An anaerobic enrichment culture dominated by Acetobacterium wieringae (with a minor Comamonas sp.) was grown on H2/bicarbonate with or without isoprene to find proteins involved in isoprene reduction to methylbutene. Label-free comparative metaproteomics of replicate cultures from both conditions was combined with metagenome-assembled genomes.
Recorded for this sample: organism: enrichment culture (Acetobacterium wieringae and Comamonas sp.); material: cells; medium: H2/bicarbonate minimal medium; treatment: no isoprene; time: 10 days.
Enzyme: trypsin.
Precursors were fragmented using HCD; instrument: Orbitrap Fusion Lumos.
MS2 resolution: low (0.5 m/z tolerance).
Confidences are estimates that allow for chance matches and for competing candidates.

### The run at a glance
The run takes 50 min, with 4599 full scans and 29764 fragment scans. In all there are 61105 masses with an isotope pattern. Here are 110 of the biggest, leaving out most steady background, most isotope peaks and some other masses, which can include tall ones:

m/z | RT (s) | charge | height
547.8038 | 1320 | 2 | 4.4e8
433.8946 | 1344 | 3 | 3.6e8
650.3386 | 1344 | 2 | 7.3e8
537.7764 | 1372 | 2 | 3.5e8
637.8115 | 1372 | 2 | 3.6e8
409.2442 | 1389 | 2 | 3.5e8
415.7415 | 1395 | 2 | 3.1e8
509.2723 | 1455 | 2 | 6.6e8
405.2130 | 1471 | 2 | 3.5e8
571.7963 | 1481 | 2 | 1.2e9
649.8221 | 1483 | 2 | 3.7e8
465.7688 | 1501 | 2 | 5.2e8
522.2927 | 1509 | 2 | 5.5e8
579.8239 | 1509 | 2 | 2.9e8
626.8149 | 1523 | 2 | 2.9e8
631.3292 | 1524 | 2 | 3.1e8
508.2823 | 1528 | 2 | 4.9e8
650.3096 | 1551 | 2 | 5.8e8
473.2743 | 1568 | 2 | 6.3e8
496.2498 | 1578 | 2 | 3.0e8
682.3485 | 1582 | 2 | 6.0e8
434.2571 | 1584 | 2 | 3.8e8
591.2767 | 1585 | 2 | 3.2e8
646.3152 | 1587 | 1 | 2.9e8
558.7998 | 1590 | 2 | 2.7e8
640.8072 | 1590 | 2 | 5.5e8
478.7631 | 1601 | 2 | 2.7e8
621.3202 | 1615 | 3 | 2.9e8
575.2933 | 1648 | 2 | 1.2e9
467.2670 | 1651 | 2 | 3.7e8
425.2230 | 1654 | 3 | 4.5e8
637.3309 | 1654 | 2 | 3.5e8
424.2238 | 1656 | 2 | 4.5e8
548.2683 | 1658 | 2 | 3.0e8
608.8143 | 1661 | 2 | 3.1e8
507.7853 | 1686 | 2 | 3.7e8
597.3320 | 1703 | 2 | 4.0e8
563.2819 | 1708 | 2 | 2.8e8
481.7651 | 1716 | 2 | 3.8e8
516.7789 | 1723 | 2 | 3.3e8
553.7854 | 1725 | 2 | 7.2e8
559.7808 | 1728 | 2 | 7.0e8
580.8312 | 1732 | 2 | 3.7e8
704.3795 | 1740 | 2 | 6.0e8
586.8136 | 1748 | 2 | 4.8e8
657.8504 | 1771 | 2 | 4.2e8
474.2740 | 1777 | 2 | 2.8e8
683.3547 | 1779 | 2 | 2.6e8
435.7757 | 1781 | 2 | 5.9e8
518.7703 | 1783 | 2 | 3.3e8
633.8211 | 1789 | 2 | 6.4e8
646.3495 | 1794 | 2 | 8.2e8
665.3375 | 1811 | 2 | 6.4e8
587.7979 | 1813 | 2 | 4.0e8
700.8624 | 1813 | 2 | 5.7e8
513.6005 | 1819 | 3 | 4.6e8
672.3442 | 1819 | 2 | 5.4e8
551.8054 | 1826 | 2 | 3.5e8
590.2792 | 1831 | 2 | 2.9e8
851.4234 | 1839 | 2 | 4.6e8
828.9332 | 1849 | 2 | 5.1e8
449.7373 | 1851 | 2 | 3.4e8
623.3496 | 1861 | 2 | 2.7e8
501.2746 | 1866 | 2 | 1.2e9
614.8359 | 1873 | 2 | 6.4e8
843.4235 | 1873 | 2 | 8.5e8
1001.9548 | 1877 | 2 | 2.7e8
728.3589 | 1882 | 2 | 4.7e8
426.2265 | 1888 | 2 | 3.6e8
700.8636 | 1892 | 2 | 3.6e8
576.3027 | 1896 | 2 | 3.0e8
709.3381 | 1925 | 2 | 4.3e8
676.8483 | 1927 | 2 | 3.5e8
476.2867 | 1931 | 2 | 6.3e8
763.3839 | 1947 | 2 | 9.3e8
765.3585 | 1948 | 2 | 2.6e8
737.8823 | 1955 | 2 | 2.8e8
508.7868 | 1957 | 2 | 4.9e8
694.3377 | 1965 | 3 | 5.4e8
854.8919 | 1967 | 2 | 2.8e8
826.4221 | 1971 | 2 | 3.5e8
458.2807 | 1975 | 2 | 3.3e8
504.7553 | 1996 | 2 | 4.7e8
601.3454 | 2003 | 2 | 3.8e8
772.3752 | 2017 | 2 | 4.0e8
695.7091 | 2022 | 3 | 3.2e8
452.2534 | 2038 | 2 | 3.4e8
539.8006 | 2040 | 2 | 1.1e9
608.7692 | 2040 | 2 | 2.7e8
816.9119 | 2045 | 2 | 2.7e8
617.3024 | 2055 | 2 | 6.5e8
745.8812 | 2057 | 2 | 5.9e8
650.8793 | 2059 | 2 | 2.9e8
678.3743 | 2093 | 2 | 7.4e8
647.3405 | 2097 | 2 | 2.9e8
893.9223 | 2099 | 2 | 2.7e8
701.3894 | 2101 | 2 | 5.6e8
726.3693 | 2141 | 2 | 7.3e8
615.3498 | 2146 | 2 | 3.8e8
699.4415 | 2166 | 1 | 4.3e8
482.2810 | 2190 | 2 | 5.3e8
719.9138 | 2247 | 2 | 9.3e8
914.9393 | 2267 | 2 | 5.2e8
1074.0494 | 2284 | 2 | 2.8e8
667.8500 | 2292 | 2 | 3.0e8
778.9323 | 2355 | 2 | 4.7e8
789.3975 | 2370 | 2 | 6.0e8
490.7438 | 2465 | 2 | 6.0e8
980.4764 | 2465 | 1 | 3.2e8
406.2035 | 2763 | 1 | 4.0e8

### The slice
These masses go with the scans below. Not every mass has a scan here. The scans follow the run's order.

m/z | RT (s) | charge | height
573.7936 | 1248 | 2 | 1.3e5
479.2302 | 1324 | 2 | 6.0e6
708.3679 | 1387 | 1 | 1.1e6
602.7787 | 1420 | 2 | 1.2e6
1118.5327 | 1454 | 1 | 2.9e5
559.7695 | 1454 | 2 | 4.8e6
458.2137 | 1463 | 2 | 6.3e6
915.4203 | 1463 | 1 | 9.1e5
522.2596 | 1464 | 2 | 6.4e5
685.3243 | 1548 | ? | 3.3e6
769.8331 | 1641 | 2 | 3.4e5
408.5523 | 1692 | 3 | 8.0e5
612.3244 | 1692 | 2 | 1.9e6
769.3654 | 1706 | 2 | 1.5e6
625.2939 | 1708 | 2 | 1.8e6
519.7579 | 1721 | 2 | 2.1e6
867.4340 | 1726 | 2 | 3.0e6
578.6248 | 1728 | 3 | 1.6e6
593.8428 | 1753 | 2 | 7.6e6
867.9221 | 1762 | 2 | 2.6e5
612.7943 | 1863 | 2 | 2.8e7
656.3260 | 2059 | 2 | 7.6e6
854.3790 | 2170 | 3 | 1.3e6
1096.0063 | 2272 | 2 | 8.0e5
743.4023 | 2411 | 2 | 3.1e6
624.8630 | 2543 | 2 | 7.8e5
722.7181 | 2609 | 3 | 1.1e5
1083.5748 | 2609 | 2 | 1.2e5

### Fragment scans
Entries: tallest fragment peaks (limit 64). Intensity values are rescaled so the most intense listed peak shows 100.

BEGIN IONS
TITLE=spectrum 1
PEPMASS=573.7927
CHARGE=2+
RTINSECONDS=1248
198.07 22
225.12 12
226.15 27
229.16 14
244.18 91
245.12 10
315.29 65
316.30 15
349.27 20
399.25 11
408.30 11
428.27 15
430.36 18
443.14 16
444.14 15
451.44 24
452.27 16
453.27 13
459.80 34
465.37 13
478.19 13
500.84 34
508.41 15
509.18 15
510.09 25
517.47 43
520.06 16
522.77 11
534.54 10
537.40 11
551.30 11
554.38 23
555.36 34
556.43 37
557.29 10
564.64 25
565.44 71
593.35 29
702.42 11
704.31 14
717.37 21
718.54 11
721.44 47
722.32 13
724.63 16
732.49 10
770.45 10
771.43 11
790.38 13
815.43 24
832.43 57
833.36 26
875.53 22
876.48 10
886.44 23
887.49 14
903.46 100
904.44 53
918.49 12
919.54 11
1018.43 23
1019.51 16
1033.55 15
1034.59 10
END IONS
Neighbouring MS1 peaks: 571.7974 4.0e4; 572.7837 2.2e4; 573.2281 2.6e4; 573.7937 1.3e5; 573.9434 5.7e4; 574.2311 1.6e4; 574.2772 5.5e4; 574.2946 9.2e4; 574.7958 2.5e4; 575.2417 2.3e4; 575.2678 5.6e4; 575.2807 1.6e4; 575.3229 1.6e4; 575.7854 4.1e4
Ions assigned: none made
Best candidate: unassigned

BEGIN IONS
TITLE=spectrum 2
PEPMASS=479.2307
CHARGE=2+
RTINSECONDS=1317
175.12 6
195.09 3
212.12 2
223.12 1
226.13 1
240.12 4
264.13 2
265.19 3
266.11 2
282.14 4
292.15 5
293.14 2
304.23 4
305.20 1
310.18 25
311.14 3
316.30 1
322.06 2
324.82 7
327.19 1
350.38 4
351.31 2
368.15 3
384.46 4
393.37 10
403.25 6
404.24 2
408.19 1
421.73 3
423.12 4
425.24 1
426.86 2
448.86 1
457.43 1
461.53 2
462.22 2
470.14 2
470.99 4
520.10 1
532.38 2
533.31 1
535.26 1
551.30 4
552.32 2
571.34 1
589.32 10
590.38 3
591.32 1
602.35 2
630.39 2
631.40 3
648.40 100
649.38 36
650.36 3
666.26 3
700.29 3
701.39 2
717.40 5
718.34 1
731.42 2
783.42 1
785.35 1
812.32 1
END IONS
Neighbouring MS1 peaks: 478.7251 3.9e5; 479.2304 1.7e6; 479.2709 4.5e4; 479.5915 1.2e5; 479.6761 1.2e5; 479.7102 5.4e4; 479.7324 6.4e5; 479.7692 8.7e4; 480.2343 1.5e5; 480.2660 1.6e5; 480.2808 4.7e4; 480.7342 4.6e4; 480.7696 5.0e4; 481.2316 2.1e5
Ions assigned: 175.12 is y(1) | 423.12 is y(3) | 551.30 is y(4) | 648.40 is y(5) | 324.82 is y(5)(2+) | 393.37 is y(6)(2+) | 421.73 is y(7)(2+) | 310.18 is b(3) | 304.23 is y(2)-18 | 631.40 is y(5)-17 | 292.15 is b(3)-18 | 282.14 is a(3) | 552.32 is y(4) M+1 | 649.38 is y(5) M+1
Best candidate: DGHPQTFR (almost certain)

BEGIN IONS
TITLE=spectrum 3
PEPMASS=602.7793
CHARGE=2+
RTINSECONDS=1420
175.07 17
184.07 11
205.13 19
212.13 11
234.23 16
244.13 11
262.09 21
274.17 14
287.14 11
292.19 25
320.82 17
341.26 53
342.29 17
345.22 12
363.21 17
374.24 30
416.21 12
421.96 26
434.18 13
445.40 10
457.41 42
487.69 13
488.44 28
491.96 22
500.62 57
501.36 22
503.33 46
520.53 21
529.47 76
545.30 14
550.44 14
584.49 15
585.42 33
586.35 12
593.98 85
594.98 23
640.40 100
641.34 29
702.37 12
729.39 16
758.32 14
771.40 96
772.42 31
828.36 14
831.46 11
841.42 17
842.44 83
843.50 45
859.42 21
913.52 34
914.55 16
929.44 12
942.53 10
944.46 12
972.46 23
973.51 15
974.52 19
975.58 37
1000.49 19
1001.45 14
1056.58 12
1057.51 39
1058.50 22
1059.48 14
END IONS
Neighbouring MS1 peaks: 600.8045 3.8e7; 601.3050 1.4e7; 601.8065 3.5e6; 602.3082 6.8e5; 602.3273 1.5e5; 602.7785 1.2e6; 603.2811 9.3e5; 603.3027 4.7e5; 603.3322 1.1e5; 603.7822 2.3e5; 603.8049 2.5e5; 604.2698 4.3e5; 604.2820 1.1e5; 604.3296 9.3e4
Ions assigned: 175.07 is y(1) | 374.24 is y(3) | 503.33 is y(4) | 640.40 is y(5) | 320.82 is y(5)(2+) | 771.40 is y(6) | 842.44 is y(7) | 421.96 is y(7)(2+) | 913.52 is y(8) | 457.41 is y(8)(2+) | 1000.49 is y(9) | 1057.51 is y(10) | 529.47 is y(10)(2+) | 205.13 is b(2) | 292.19 is b(3) | 363.21 is b(4) | 434.18 is b(5) | 702.37 is b(7) | 831.46 is b(8) | 274.17 is b(3)-18 | 345.22 is b(4)-18 | 416.21 is b(5)-18 | 593.98 is prec-18(2+) | 641.34 is y(5) M+1 | 772.42 is y(6) M+1 | 843.50 is y(7) M+1 | 914.55 is y(8) M+1 | 1001.45 is y(9) M+1 | 1058.50 is y(10) M+1
Best candidate: FGSAAMHEAQR (almost certain)

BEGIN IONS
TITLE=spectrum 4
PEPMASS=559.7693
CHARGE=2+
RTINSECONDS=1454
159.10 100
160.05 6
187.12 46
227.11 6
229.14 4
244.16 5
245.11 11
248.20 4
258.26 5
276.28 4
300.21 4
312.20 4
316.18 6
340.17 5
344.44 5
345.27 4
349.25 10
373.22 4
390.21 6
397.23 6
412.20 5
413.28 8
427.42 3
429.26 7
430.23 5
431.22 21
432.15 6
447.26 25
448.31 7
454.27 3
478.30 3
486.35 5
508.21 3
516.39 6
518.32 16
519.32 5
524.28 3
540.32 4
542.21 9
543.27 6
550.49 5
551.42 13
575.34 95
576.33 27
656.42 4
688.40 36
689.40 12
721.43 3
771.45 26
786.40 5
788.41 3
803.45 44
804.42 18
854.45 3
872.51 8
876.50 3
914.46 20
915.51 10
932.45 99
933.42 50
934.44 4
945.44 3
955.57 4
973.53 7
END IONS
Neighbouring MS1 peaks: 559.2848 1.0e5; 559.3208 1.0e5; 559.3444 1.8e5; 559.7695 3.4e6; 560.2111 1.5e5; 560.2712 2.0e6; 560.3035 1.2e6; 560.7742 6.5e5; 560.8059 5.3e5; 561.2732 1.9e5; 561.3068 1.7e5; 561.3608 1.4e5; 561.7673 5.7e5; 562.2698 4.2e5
Ions assigned: 276.28 is y(2) | 390.21 is y(3) | 447.26 is y(4) | 518.32 is y(5) | 575.34 is y(6) | 688.40 is y(7) | 803.45 is y(8) | 932.45 is y(9) | 187.12 is b(2) | 316.18 is b(3) | 431.22 is b(4) | 258.26 is y(2)-18 | 373.22 is y(3)-17 | 429.26 is y(4)-18 | 786.40 is y(8)-17 | 914.46 is y(9)-18 | 413.28 is b(4)-18 | 159.10 is a(2) | 432.15 is b(4) M+1 | 448.31 is y(4) M+1 | 519.32 is y(5) M+1 | 576.33 is y(6) M+1 | 689.40 is y(7) M+1 | 804.42 is y(8) M+1 | 915.51 is y(9)-18 M+1 | 933.42 is y(9) M+1
Best candidate: SVEDIGAGNEK (almost certain)

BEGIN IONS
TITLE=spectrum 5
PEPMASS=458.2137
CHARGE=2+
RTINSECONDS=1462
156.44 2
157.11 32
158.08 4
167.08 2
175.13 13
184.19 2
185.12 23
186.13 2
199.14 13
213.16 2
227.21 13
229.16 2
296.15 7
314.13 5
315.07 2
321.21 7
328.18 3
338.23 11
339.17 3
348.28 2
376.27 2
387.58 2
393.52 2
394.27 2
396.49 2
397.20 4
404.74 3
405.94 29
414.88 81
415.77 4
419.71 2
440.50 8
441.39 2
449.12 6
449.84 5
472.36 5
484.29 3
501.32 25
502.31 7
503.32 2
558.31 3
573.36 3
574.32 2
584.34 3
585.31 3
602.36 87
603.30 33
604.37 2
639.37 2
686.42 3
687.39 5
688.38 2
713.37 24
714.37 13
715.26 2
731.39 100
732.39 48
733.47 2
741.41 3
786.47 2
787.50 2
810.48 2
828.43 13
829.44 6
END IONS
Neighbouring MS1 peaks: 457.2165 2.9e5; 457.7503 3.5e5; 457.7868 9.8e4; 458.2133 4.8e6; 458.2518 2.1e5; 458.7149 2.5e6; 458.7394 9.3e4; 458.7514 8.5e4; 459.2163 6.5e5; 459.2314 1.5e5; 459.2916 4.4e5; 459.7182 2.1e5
Ions assigned: 175.13 is y(1) | 338.23 is y(2) | 501.32 is y(3) | 602.36 is y(4) | 731.39 is y(5) | 828.43 is y(6) | 414.88 is y(6)(2+) | 185.12 is b(2) | 314.13 is b(3) | 741.41 is b(6) | 321.21 is y(2)-17 | 484.29 is y(3)-17 | 584.34 is y(4)-18 | 405.94 is y(6)-18(2+) | 167.08 is b(2)-18 | 296.15 is b(3)-18 | 397.20 is b(4)-18 | 157.11 is a(2) | 713.37 is y(5)-18 or a(6) | 502.31 is y(3) M+1 | 603.30 is y(4) M+1 | 732.39 is y(5) M+1 | 829.44 is y(6) M+1
Best candidate: SPETYYR (almost certain)

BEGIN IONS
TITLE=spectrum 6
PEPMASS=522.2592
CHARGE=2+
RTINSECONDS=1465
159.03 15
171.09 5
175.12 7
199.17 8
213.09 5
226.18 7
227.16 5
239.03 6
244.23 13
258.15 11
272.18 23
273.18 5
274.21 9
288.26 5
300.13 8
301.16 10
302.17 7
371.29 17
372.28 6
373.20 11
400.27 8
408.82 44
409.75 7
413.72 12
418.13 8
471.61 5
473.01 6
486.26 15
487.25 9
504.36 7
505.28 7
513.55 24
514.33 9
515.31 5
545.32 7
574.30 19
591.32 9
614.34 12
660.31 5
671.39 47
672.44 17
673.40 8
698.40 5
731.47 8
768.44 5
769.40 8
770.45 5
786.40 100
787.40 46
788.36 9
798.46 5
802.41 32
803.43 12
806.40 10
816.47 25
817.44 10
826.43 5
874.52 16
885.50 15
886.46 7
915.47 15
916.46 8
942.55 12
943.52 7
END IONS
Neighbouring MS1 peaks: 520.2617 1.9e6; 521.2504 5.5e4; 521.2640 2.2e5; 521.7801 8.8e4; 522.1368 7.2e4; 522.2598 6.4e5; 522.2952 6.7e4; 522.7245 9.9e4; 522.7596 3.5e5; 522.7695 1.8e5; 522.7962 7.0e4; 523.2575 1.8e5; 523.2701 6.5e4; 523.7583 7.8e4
Ions assigned: 175.12 is y(1) | 272.18 is y(2) | 371.29 is y(3) | 486.26 is y(4) | 614.34 is y(5) | 671.39 is y(6) | 786.40 is y(7) | 885.50 is y(8) | 942.55 is y(9) | 159.03 is b(2) | 258.15 is b(3) | 373.20 is b(4) | 768.44 is y(7)-18 | 769.40 is y(7)-17 | 513.55 is prec-18(2+) | 372.28 is y(3) M+1 | 672.44 is y(6) M+1 | 770.45 is y(7)-17 M+1 | 787.40 is y(7) M+1 | 886.46 is y(8) M+1 | 943.52 is y(9) M+1
Best candidate: TGVDGQDVPR (almost certain)

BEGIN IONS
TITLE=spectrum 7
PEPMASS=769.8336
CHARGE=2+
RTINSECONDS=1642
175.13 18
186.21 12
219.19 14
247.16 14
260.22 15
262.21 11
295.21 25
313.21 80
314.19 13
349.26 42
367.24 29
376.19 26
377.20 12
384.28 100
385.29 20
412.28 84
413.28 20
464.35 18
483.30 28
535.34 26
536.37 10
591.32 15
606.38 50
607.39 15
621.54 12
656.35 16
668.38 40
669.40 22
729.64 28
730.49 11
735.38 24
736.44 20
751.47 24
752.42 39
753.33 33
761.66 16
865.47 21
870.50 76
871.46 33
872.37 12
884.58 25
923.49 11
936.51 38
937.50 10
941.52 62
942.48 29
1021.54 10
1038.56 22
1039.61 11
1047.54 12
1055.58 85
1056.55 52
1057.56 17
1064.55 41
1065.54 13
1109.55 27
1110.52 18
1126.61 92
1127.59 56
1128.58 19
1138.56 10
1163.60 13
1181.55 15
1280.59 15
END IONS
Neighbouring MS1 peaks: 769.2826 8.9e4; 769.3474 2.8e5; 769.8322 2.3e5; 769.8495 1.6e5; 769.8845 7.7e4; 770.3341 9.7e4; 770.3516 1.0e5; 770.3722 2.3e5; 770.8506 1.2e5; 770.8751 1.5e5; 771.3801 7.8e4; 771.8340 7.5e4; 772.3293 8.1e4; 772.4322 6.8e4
Ions assigned: 175.13 is y(1) | 262.21 is y(2) | 865.47 is y(7) | 936.51 is y(8) | 1064.55 is y(9) | 1163.60 is y(10) | 247.16 is b(2) | 376.19 is b(3) | 1047.54 is y(9)-17 | 656.35 is b(6)-18 | 219.19 is a(2) | 937.50 is y(8) M+1 | 1065.54 is y(9) M+1
Best candidate: DMEVQAESQMQSR (highly likely)

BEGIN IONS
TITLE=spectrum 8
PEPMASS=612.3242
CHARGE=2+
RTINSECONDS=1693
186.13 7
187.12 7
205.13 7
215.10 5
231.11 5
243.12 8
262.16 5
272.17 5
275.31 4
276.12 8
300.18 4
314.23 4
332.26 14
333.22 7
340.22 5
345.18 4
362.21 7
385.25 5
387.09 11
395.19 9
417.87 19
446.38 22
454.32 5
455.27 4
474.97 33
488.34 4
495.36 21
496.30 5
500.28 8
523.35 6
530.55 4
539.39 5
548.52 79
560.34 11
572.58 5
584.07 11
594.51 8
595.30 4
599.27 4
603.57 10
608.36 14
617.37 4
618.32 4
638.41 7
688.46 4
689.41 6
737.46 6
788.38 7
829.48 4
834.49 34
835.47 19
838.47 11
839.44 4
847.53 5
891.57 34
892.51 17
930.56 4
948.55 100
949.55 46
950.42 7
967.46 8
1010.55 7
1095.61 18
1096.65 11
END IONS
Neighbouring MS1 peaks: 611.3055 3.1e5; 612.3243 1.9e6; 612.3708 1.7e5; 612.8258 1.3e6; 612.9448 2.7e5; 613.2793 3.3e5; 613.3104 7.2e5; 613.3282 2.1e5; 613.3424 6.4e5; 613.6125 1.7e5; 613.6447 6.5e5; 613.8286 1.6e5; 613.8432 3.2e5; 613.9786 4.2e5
Ions assigned: 275.31 is y(2) | 332.26 is y(3) | 495.36 is y(4) | 608.36 is y(5) | 737.46 is y(6) | 834.49 is y(7) | 417.87 is y(7)(2+) | 891.57 is y(8) | 446.38 is y(8)(2+) | 948.55 is y(9) | 474.97 is y(9)(2+) | 1095.61 is y(10) | 548.52 is y(10)(2+) | 584.07 is y(11)(2+) | 276.12 is b(3) | 333.22 is b(4) | 314.23 is y(3)-18 | 930.56 is y(9)-18 | 362.21 is a(5) | 603.57 is prec-18(2+) | 496.30 is y(4) M+1 | 835.47 is y(7) M+1 | 1096.65 is y(10) M+1
Best candidate: GAFGGPELYGKK (almost certain)

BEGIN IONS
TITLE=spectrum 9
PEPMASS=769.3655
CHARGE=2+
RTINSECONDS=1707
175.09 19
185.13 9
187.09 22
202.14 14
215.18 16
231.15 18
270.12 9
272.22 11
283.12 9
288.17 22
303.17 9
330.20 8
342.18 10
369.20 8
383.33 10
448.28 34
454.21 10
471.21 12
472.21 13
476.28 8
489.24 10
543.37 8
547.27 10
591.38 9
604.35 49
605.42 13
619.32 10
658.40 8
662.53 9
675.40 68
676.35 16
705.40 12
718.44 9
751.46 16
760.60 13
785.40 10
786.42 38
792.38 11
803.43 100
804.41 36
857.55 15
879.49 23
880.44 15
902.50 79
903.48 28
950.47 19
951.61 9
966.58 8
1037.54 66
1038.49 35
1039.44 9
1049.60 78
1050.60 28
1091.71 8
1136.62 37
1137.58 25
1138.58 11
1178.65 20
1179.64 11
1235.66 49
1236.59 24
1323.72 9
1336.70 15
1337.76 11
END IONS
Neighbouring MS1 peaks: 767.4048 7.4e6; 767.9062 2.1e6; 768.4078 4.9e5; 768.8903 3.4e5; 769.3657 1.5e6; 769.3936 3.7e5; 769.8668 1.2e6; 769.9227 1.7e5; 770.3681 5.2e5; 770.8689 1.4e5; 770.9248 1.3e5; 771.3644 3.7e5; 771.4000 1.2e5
Ions assigned: 175.09 is y(1) | 448.28 is y(4) | 547.27 is y(5) | 604.35 is y(6) | 675.40 is y(7) | 803.43 is y(8) | 902.50 is y(9) | 1049.60 is y(10) | 1178.65 is y(11) | 1235.66 is y(12) | 1336.70 is y(13) | 202.14 is b(2) | 303.17 is b(3) | 489.24 is b(5) | 272.22 is y(2)-18 | 658.40 is y(7)-17 | 785.40 is y(8)-18 | 786.42 is y(8)-17 | 185.13 is b(2)-17 | 342.18 is b(4)-18 | 471.21 is b(5)-18 | 472.21 is b(5)-17 | 619.32 is b(6)-17 | 718.44 is b(7)-17 | 760.60 is prec-18(2+) | 605.42 is y(6) M+1 | 676.35 is y(7) M+1 | 804.41 is y(8) M+1 | 903.48 is y(9) M+1 | 1050.60 is y(10) M+1 | 1179.64 is y(11) M+1 | 1236.59 is y(12) M+1 | 1337.76 is y(13) M+1
Best candidate: SNTGEFVQAGVSADR (almost certain)

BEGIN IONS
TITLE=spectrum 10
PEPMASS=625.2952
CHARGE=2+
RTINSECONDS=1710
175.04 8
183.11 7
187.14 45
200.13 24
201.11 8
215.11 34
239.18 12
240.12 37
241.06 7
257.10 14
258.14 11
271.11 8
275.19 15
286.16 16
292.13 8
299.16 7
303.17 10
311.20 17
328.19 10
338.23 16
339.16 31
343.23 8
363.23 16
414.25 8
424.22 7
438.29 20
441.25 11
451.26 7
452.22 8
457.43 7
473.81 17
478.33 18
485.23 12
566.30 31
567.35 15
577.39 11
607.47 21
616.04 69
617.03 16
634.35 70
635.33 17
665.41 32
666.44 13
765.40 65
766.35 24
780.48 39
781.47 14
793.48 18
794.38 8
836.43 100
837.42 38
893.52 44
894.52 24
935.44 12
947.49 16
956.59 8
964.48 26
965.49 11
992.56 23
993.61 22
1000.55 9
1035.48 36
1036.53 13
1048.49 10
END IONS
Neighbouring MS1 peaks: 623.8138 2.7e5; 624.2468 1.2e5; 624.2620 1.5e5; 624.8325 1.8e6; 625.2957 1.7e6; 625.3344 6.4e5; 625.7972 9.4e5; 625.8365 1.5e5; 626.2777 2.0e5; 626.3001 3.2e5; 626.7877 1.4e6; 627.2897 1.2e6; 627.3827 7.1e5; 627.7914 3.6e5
Ions assigned: 175.04 is y(1) | 363.23 is y(3) | 478.33 is y(4) | 577.39 is y(5) | 634.35 is y(6) | 765.40 is y(7) | 836.43 is y(8) | 964.48 is y(9) | 1035.48 is y(10) | 215.11 is b(2) | 286.16 is b(3) | 414.25 is b(4) | 485.23 is b(5) | 947.49 is y(9)-17 | 187.14 is a(2) | 457.43 is a(5) | 616.04 is prec-18(2+) | 635.33 is y(6) M+1 | 766.35 is y(7) M+1 | 837.42 is y(8) M+1 | 965.49 is y(9) M+1 | 1036.53 is y(10) M+1
Best candidate: DVAQAMGVDTSR (almost certain)

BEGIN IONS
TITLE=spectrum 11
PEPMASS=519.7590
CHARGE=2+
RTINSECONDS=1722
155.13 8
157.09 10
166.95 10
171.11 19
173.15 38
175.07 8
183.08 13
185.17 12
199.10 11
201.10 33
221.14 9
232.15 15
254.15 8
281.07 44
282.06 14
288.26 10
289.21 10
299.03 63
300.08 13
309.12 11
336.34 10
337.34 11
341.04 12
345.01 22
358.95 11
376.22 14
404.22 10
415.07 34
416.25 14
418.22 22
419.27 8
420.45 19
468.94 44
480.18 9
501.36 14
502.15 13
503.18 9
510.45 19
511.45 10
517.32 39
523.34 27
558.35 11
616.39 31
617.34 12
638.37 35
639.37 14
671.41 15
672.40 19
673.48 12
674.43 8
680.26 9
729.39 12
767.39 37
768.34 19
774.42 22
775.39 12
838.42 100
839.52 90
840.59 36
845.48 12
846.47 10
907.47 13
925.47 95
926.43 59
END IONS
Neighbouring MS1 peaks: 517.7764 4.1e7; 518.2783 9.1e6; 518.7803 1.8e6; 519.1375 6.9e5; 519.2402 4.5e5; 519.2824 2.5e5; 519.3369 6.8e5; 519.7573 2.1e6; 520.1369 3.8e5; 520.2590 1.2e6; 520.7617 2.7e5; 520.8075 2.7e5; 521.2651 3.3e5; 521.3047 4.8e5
Ions assigned: 289.21 is y(3) | 376.22 is y(4) | 523.34 is y(5) | 638.37 is y(6) | 767.39 is y(7) | 838.42 is y(8) | 925.47 is y(9) | 201.10 is b(2) | 907.47 is y(9)-18 | 183.08 is b(2)-18 | 254.15 is b(3)-18 | 173.15 is a(2) | 639.37 is y(6) M+1 | 768.34 is y(7) M+1 | 926.43 is y(9) M+1
Best candidate: LSAEDFSAAK (almost certain)

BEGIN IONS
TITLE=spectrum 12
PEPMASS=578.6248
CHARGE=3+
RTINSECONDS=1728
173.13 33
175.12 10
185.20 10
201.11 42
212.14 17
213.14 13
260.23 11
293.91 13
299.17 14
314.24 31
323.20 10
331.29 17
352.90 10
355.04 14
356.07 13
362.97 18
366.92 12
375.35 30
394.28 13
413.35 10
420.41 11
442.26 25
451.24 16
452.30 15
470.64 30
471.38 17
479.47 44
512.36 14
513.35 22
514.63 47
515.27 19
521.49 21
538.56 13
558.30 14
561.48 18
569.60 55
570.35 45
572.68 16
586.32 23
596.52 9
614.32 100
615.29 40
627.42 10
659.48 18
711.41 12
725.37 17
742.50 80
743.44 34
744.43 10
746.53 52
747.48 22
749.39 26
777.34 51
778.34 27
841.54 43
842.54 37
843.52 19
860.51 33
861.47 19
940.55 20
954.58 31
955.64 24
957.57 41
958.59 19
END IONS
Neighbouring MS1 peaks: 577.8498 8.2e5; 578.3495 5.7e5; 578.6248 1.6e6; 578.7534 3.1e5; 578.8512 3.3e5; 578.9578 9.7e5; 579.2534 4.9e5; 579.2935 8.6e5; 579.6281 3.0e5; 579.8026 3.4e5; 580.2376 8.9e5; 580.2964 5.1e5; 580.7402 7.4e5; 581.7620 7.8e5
Ions assigned: 260.23 is y(2) | 331.29 is y(3) | 558.30 is y(5) | 659.48 is y(6) | 746.53 is y(7) | 860.51 is y(8) | 957.57 is y(9) | 479.47 is y(9)(2+) | 323.20 is b(3) | 394.28 is b(4) | 451.24 is b(5) | 614.32 is b(6) | 777.34 is b(7) | 538.56 is b(10)(2+) | 940.55 is y(9)-17 | 586.32 is a(6) | 749.39 is a(7) | 572.68 is prec-18(3+) | 615.29 is b(6) M+1 | 747.48 is y(7) M+1 | 778.34 is b(7) M+1 | 861.47 is y(8) M+1 | 958.59 is y(9) M+1
Best candidate: ANHAGYYPNSTNIALK (almost certain)

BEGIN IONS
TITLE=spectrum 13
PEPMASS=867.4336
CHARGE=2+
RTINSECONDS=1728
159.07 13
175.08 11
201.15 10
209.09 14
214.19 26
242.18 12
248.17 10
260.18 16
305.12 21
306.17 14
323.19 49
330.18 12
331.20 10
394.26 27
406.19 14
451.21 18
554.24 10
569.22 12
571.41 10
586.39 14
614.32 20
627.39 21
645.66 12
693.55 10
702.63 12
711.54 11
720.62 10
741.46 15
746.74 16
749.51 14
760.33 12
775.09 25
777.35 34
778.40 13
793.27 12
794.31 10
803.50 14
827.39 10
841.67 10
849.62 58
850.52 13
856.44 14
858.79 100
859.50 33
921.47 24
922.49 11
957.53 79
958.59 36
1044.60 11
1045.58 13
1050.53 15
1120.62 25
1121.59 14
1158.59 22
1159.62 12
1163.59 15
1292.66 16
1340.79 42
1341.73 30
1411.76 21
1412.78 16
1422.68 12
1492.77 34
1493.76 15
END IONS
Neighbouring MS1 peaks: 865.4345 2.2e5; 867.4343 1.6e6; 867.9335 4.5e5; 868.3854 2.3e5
The same neutral mass as scan 12, at another charge and at about the same time. Shared peaks include that scan's b(3), b(4), b(5), b(6), b(7), y(2) and y(9).
Ions assigned: 260.18 is y(2) | 957.53 is y(9) | 1120.62 is y(10) | 1340.79 is y(12) | 1411.76 is y(13) | 775.09 is y(14)(2+) | 323.19 is b(3) | 394.26 is b(4) | 451.21 is b(5) | 614.32 is b(6) | 777.35 is b(7) | 242.18 is y(2)-18 | 305.12 is b(3)-18 | 760.33 is b(7)-17 | 856.44 is b(8)-18 | 1158.59 is b(11)-18 | 586.39 is a(6) | 858.79 is prec-18(2+) | 778.40 is b(7) M+1 | 958.59 is y(9) M+1 | 1121.59 is y(10) M+1 | 1159.62 is b(11)-18 M+1 | 1341.73 is y(12) M+1 | 1412.78 is y(13) M+1
Best candidate: ANHAGYYPNSTNIALK (almost certain)

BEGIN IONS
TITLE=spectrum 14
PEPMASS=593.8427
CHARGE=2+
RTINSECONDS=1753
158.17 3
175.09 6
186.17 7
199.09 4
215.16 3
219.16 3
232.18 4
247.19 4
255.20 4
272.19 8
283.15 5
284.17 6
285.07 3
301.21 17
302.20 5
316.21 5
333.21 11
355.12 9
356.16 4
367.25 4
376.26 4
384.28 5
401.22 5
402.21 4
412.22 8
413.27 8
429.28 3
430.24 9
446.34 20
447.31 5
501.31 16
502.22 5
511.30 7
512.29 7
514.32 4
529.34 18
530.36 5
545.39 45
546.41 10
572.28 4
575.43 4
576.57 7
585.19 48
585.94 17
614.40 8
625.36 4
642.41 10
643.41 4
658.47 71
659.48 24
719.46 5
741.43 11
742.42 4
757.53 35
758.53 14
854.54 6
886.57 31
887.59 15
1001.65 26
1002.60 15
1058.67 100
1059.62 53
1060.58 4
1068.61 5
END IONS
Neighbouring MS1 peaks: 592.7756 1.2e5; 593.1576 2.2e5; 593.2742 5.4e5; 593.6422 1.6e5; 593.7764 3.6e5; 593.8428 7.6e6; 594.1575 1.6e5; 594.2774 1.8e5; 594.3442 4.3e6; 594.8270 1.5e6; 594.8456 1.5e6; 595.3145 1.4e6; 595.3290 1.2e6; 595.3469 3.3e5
Ions assigned: 175.09 is y(1) | 232.18 is y(2) | 333.21 is y(3) | 446.34 is y(4) | 545.39 is y(5) | 658.47 is y(6) | 757.53 is y(7) | 886.57 is y(8) | 1001.65 is y(9) | 1058.67 is y(10) | 186.17 is b(2) | 301.21 is b(3) | 430.24 is b(4) | 529.34 is b(5) | 642.41 is b(6) | 741.43 is b(7) | 854.54 is b(8) | 215.16 is y(2)-17 | 316.21 is y(3)-17 | 429.28 is y(4)-17 | 283.15 is b(3)-18 | 284.17 is b(3)-17 | 412.22 is b(4)-18 | 413.27 is b(4)-17 | 511.30 is b(5)-18 | 512.29 is b(5)-17 | 625.36 is b(6)-17 | 614.40 is a(6) | 501.31 is y(9)(2+) or a(5) | 585.19 is prec-18(2+) | 447.31 is y(4) M+1 | 530.36 is b(5) M+1 | 546.41 is y(5) M+1 | 643.41 is b(6) M+1 | 659.48 is y(6) M+1 | 742.42 is b(7) M+1 | 758.53 is y(7) M+1 | 887.59 is y(8) M+1 | 1002.60 is y(9) M+1 | 1059.62 is y(10) M+1
Best candidate: KGDEVIVLTGR (almost certain)

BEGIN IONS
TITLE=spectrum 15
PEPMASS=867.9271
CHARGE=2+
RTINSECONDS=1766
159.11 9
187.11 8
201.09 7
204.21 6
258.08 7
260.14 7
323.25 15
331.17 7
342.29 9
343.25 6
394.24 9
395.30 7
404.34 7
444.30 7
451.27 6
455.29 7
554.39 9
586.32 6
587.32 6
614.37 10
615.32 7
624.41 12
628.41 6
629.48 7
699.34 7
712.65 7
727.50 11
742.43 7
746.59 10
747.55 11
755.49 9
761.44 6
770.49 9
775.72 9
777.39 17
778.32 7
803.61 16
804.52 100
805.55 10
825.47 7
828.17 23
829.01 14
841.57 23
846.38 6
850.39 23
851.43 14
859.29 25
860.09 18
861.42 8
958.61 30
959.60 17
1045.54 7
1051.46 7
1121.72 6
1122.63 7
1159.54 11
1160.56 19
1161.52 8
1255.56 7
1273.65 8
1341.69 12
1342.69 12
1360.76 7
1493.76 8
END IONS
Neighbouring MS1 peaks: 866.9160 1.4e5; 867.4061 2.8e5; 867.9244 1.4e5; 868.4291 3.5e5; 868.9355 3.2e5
Compared with scan 13, the neutral mass is about 0.99 Da heavier. The peaks in common include that scan's b(3), b(4), b(5), b(6), b(7) and y(2).
Ions assigned: 260.14 is y(2) | 331.17 is y(3) | 444.30 is y(4) | 746.59 is y(7) | 861.42 is y(8) | 958.61 is y(9) | 1121.72 is y(10) | 1341.69 is y(12) | 775.72 is y(14)(2+) | 323.25 is b(3) | 394.24 is b(4) | 451.27 is b(5) | 614.37 is b(6) | 777.39 is b(7) | 1159.54 is b(11)-18 | 1160.56 is b(11)-17 | 1273.65 is b(12)-18 | 586.32 is a(6) | 846.38 is a(8) | 859.29 is prec-18(2+) | 778.32 is b(7) M+1 | 959.60 is y(9) M+1 | 1161.52 is b(11)-17 M+1 | 1342.69 is y(12) M+1
Best candidate: ANHAGYYPN[+0.9840]STNIALK (about even); alternatively ANHAGYYPNSTN[+0.9840]IALK (about even)
Localization is not certain.

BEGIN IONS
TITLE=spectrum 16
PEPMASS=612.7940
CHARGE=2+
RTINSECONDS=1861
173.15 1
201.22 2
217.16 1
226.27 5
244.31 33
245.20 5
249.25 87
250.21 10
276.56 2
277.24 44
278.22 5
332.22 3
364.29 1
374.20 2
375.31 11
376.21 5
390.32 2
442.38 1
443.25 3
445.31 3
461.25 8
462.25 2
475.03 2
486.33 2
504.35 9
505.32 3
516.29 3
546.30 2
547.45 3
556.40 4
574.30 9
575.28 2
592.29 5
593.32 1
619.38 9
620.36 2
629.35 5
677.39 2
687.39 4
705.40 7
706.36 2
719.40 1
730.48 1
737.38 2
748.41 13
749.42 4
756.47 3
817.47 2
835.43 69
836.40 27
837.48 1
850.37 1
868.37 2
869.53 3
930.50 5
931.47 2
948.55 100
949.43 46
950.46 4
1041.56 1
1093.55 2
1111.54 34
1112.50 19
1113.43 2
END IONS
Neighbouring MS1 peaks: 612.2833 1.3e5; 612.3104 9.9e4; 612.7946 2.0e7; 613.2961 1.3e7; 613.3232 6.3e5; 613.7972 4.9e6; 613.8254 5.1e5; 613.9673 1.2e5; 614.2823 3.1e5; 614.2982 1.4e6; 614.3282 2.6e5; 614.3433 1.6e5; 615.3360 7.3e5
Ions assigned: 244.31 is y(2) | 375.31 is y(3) | 504.35 is y(4) | 619.38 is y(5) | 748.41 is y(6) | 835.43 is y(7) | 948.55 is y(8) | 1111.54 is y(9) | 556.40 is y(9)(2+) | 277.24 is b(2) | 390.32 is b(3) | 226.27 is y(2)-18 | 486.33 is y(4)-18 | 817.47 is y(7)-18 | 930.50 is y(8)-18 | 249.25 is a(2) | 505.32 is y(4) M+1 | 620.36 is y(5) M+1 | 749.42 is y(6) M+1 | 836.40 is y(7) M+1 | 949.43 is y(8) M+1 | 1112.50 is y(9) M+1
Best candidate: IYLSEDEMPK (almost certain)

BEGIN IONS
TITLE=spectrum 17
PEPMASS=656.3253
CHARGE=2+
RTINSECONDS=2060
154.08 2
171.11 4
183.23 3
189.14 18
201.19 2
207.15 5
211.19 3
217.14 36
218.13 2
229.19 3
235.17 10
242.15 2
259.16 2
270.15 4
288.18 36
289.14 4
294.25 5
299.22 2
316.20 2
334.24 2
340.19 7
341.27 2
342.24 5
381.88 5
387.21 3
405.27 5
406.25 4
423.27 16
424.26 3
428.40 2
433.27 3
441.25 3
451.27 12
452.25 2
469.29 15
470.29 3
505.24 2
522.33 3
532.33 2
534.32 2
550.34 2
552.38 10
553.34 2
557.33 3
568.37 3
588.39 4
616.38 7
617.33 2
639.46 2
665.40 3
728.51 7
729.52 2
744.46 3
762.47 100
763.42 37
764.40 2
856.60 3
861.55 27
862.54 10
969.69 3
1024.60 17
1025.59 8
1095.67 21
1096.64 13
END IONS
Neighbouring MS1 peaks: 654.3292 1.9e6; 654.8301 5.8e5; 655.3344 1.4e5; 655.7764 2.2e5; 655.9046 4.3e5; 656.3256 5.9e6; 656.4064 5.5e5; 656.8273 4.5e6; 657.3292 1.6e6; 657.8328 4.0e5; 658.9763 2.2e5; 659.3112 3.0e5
Ions assigned: 294.25 is y(2) | 423.27 is y(3) | 552.38 is y(4) | 665.40 is y(5) | 762.47 is y(6) | 381.88 is y(6)(2+) | 861.55 is y(7) | 1024.60 is y(8) | 1095.67 is y(9) | 217.14 is b(2) | 288.18 is b(3) | 451.27 is b(4) | 550.34 is b(5) | 405.27 is y(3)-18 | 534.32 is y(4)-18 | 744.46 is y(6)-18 | 270.15 is b(3)-18 | 433.27 is b(4)-18 | 532.33 is b(5)-18 | 189.14 is a(2) | 522.33 is a(5) | 424.26 is y(3) M+1 | 452.25 is b(4) M+1 | 553.34 is y(4) M+1 | 763.42 is y(6) M+1 | 862.54 is y(7) M+1 | 1025.59 is y(8) M+1 | 1096.64 is y(9) M+1
Best candidate: SEAYVPIEEFK (almost certain)

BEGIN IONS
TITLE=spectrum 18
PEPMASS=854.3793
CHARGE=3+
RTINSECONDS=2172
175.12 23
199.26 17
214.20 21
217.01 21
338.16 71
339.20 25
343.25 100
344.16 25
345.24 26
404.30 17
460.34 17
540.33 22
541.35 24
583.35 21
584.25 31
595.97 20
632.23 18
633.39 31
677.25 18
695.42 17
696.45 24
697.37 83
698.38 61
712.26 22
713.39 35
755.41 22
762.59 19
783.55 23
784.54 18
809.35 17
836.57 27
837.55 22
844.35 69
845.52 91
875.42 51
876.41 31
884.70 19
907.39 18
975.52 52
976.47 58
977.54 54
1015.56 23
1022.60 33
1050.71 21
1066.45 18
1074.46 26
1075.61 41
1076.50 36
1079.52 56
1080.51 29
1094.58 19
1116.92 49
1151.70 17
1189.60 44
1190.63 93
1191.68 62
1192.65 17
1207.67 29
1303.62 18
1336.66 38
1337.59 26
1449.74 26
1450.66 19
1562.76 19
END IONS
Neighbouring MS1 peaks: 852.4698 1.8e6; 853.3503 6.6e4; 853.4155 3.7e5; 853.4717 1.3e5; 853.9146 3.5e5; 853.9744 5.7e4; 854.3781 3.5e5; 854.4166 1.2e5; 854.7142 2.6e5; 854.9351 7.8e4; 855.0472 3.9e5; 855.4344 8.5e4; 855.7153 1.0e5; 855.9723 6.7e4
Ions assigned: 175.12 is y(1) | 338.16 is y(2) | 584.25 is y(4) | 712.26 is y(5) | 875.42 is y(6) | 1022.60 is y(7) | 1079.52 is y(8) | 540.33 is y(8)(2+) | 1207.67 is y(9) | 1336.66 is y(10) | 1449.74 is y(11) | 1562.76 is y(12) | 1015.56 is y(16)(2+) | 1116.92 is y(18)(2+) | 217.01 is b(2) | 695.42 is y(5)-17 | 199.26 is b(2)-18 | 1094.58 is b(10)-18 | 844.35 is b(15)(2+) or b(8)-18 | 876.41 is y(6) M+1 | 1080.51 is y(8) M+1 | 1337.59 is y(10) M+1 | 1450.66 is y(11) M+1
Best candidate: ESISDDQSHLLEQGFYQMDYR (almost certain)

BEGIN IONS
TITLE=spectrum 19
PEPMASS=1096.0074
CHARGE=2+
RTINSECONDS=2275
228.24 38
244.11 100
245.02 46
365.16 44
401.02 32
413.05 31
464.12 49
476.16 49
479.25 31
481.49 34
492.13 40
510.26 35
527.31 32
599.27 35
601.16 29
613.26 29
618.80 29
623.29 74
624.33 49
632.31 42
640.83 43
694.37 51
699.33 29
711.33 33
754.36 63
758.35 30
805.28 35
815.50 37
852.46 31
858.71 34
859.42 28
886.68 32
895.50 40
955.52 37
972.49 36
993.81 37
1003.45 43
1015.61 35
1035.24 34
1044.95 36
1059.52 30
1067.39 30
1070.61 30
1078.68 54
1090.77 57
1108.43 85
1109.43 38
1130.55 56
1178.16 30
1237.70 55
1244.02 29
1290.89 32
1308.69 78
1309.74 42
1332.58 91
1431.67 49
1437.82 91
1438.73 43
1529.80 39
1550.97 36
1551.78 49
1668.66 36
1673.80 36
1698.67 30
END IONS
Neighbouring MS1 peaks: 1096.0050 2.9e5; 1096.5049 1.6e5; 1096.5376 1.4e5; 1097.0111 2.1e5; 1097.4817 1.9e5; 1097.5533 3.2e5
Ions assigned: 510.26 is y(4) | 623.29 is y(5) | 694.37 is y(6) | 1108.43 is y(10) | 1237.70 is y(11) | 1308.69 is y(12) | 1437.82 is y(13) | 1550.97 is y(14) | 754.36 is b(7) | 476.16 is b(5)-18 | 613.26 is a(6) | 1109.43 is y(10) M+1 | 1309.74 is y(12) M+1 | 1438.73 is y(13) M+1
Best candidate: GGYTDFIEAEN[+0.9840]GEIALAEYK (highly likely)

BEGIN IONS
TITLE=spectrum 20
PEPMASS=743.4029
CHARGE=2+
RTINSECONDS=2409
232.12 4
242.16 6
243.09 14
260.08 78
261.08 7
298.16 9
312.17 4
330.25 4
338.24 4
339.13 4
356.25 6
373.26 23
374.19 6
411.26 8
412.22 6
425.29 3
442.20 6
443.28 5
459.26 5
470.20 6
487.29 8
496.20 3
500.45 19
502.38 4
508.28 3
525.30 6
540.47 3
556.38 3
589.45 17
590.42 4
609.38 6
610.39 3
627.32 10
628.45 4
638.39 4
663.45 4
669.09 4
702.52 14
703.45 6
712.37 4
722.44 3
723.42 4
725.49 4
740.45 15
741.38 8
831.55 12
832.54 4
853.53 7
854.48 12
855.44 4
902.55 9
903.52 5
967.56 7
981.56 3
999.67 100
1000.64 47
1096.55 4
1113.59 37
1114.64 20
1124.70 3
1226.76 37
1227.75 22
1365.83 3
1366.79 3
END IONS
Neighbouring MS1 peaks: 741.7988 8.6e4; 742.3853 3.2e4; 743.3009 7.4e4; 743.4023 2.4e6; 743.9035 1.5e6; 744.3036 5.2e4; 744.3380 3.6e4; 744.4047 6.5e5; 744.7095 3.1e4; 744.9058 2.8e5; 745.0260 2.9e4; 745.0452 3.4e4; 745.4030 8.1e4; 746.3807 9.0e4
Ions assigned: 502.38 is y(4) | 589.45 is y(5) | 702.52 is y(6) | 831.55 is y(7) | 902.55 is y(8) | 999.67 is y(9) | 500.45 is y(9)(2+) | 1226.76 is y(11) | 260.08 is b(2) | 487.29 is b(4) | 981.56 is y(9)-18 | 242.16 is b(2)-18 | 243.09 is b(2)-17 | 356.25 is b(3)-17 | 470.20 is b(4)-17 | 638.39 is b(6)-17 | 967.56 is b(9)-17 | 232.12 is a(2) | 459.26 is a(4) | 556.38 is a(5) | 627.32 is a(6) | 373.26 is b(3) or y(3) | 1113.59 is y(10) or b(10) | 590.42 is y(5) M+1 | 703.45 is y(6) M+1 | 832.54 is y(7) M+1 | 903.52 is y(8) M+1 | 1000.64 is y(9) M+1 | 1227.75 is y(11) M+1
Best candidate: MQLNPAEISELIK (almost certain)

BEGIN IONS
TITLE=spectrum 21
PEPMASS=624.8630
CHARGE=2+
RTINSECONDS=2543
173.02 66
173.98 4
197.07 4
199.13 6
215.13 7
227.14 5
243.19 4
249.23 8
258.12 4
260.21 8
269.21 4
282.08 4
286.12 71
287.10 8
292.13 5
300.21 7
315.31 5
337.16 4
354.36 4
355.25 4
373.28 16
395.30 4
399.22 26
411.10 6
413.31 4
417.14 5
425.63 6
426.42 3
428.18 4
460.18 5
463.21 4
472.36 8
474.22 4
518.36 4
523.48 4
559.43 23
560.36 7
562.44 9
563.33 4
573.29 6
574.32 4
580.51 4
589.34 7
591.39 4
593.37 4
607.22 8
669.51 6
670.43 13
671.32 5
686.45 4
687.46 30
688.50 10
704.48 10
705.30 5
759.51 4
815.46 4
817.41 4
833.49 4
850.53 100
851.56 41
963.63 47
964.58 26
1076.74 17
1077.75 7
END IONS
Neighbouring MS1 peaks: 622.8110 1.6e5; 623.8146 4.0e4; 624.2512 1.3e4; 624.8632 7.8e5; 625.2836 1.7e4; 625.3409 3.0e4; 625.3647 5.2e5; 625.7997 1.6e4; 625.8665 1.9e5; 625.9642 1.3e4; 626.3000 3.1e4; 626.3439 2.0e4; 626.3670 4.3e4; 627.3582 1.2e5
Ions assigned: 260.21 is y(2) | 373.28 is y(3) | 687.46 is y(6) | 850.53 is y(7) | 963.63 is y(8) | 1076.74 is y(9) | 173.02 is b(2) | 286.12 is b(3) | 399.22 is b(4) | 562.44 is b(5) | 243.19 is y(2)-17 | 355.25 is y(3)-18 | 669.51 is y(6)-18 | 670.43 is y(6)-17 | 833.49 is y(7)-17 | 258.12 is a(3) | 563.33 is b(5) M+1 | 671.32 is y(6)-17 M+1 | 688.50 is y(6) M+1 | 851.56 is y(7) M+1 | 964.58 is y(8) M+1 | 1077.75 is y(9) M+1
Best candidate: DGILYSNILLK (almost certain)

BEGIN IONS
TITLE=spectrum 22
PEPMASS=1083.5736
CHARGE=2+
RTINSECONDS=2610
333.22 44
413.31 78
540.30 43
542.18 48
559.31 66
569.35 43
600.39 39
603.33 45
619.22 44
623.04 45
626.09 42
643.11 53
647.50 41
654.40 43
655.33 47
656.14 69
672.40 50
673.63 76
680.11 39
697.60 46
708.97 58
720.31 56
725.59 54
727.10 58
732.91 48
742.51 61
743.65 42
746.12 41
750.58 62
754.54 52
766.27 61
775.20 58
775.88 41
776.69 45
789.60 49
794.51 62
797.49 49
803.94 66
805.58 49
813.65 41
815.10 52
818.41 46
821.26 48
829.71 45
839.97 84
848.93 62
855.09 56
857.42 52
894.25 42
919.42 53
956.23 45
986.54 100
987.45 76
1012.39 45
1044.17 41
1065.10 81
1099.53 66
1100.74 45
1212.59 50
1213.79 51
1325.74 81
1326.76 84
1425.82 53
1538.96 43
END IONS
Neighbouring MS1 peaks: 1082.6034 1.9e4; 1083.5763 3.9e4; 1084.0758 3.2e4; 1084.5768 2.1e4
Ions assigned: 333.22 is y(3) | 559.31 is y(5) | 672.40 is y(6) | 986.54 is y(9) | 1099.53 is y(10) | 1212.59 is y(11) | 1325.74 is y(12) | 987.45 is y(9) M+1 | 1326.76 is y(12) M+1
Best candidate: AQDENALVLLLGQELPESAR (highly likely)

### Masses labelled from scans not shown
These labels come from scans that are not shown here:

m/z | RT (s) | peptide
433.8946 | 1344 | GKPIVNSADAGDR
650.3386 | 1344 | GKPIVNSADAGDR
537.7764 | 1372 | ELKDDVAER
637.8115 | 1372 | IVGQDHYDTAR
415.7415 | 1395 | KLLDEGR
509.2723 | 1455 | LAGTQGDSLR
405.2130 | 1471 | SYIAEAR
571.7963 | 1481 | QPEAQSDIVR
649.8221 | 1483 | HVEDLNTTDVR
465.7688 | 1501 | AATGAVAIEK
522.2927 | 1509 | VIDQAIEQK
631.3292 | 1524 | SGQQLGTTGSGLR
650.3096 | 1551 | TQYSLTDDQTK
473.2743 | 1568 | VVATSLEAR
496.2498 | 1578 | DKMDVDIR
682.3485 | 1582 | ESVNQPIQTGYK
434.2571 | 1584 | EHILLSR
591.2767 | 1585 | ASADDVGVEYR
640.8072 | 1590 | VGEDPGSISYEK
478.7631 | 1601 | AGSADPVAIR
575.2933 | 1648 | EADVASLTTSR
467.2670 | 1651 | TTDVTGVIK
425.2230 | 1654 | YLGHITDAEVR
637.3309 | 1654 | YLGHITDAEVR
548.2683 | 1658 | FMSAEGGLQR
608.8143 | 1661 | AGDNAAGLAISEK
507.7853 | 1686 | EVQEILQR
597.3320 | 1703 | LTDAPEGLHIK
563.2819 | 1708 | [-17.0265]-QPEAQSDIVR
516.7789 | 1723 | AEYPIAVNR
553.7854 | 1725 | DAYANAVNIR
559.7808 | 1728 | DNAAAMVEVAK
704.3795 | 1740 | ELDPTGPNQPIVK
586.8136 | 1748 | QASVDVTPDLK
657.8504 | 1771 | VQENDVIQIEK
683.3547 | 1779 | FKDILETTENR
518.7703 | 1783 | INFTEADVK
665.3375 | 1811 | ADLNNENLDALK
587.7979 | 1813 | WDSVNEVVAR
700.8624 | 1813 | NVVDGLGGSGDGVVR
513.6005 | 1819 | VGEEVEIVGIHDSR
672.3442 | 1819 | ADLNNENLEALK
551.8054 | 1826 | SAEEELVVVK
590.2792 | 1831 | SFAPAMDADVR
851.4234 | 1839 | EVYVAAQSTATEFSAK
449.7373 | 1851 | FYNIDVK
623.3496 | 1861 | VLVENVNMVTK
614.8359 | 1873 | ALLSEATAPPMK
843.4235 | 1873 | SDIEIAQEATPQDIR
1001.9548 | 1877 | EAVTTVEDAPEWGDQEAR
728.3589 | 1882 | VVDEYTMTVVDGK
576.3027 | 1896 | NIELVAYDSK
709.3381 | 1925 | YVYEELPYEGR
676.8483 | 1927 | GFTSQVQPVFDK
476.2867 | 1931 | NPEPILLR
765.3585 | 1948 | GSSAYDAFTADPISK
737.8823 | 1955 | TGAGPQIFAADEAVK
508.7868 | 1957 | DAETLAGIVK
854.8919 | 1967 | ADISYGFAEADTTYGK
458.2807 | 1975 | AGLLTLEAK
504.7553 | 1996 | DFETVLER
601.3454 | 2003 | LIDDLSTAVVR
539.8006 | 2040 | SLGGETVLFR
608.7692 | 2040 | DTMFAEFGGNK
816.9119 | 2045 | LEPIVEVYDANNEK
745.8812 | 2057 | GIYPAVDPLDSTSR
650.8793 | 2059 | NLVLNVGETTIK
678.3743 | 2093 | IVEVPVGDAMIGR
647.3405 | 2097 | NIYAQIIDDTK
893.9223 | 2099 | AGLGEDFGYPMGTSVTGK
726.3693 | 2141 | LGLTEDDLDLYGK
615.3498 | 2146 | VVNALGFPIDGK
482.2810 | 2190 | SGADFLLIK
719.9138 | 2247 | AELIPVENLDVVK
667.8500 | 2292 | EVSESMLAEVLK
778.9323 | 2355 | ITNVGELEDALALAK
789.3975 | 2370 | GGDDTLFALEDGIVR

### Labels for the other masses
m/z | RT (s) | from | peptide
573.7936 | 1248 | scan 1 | unassigned
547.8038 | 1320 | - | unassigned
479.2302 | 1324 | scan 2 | DGHPQTFR
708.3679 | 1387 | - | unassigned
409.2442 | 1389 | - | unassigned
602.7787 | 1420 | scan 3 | FGSAAMHEAQR
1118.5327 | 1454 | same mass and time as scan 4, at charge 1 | SVEDIGAGNEK
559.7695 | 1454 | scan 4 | SVEDIGAGNEK
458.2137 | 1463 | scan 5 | SPETYYR
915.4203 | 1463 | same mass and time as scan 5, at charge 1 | SPETYYR
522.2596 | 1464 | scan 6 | TGVDGQDVPR
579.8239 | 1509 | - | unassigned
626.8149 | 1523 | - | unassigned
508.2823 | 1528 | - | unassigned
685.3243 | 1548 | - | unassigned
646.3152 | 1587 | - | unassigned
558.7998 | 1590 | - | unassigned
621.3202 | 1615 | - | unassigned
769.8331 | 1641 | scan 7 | DMEVQAESQMQSR
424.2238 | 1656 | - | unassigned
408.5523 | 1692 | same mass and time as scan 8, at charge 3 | GAFGGPELYGKK
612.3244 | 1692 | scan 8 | GAFGGPELYGKK
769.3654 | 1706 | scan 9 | SNTGEFVQAGVSADR
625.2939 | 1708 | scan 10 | DVAQAMGVDTSR
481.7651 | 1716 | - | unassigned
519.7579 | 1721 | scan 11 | LSAEDFSAAK
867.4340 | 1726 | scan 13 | ANHAGYYPNSTNIALK
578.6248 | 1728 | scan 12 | ANHAGYYPNSTNIALK
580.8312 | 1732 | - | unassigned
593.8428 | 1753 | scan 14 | KGDEVIVLTGR
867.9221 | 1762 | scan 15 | ANHAGYYPN[+0.9840]STNIALK (site uncertain)
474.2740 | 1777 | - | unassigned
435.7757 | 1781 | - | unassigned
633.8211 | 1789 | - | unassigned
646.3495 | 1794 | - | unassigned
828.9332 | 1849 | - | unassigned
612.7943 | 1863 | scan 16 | IYLSEDEMPK
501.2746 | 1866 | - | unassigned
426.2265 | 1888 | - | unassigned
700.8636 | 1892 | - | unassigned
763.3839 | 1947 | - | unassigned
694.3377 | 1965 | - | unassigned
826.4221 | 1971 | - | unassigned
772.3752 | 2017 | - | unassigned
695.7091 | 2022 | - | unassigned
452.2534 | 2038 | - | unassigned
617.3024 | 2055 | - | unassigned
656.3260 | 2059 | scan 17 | SEAYVPIEEFK
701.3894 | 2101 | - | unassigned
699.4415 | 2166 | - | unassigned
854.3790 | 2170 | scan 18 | ESISDDQSHLLEQGFYQMDYR
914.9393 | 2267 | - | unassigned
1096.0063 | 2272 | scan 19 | GGYTDFIEAEN[+0.9840]GEIALAEYK
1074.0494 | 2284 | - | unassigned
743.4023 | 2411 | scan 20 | MQLNPAEISELIK
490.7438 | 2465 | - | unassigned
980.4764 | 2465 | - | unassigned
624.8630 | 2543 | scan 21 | DGILYSNILLK
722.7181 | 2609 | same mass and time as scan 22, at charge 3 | AQDENALVLLLGQELPESAR
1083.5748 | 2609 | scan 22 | AQDENALVLLLGQELPESAR
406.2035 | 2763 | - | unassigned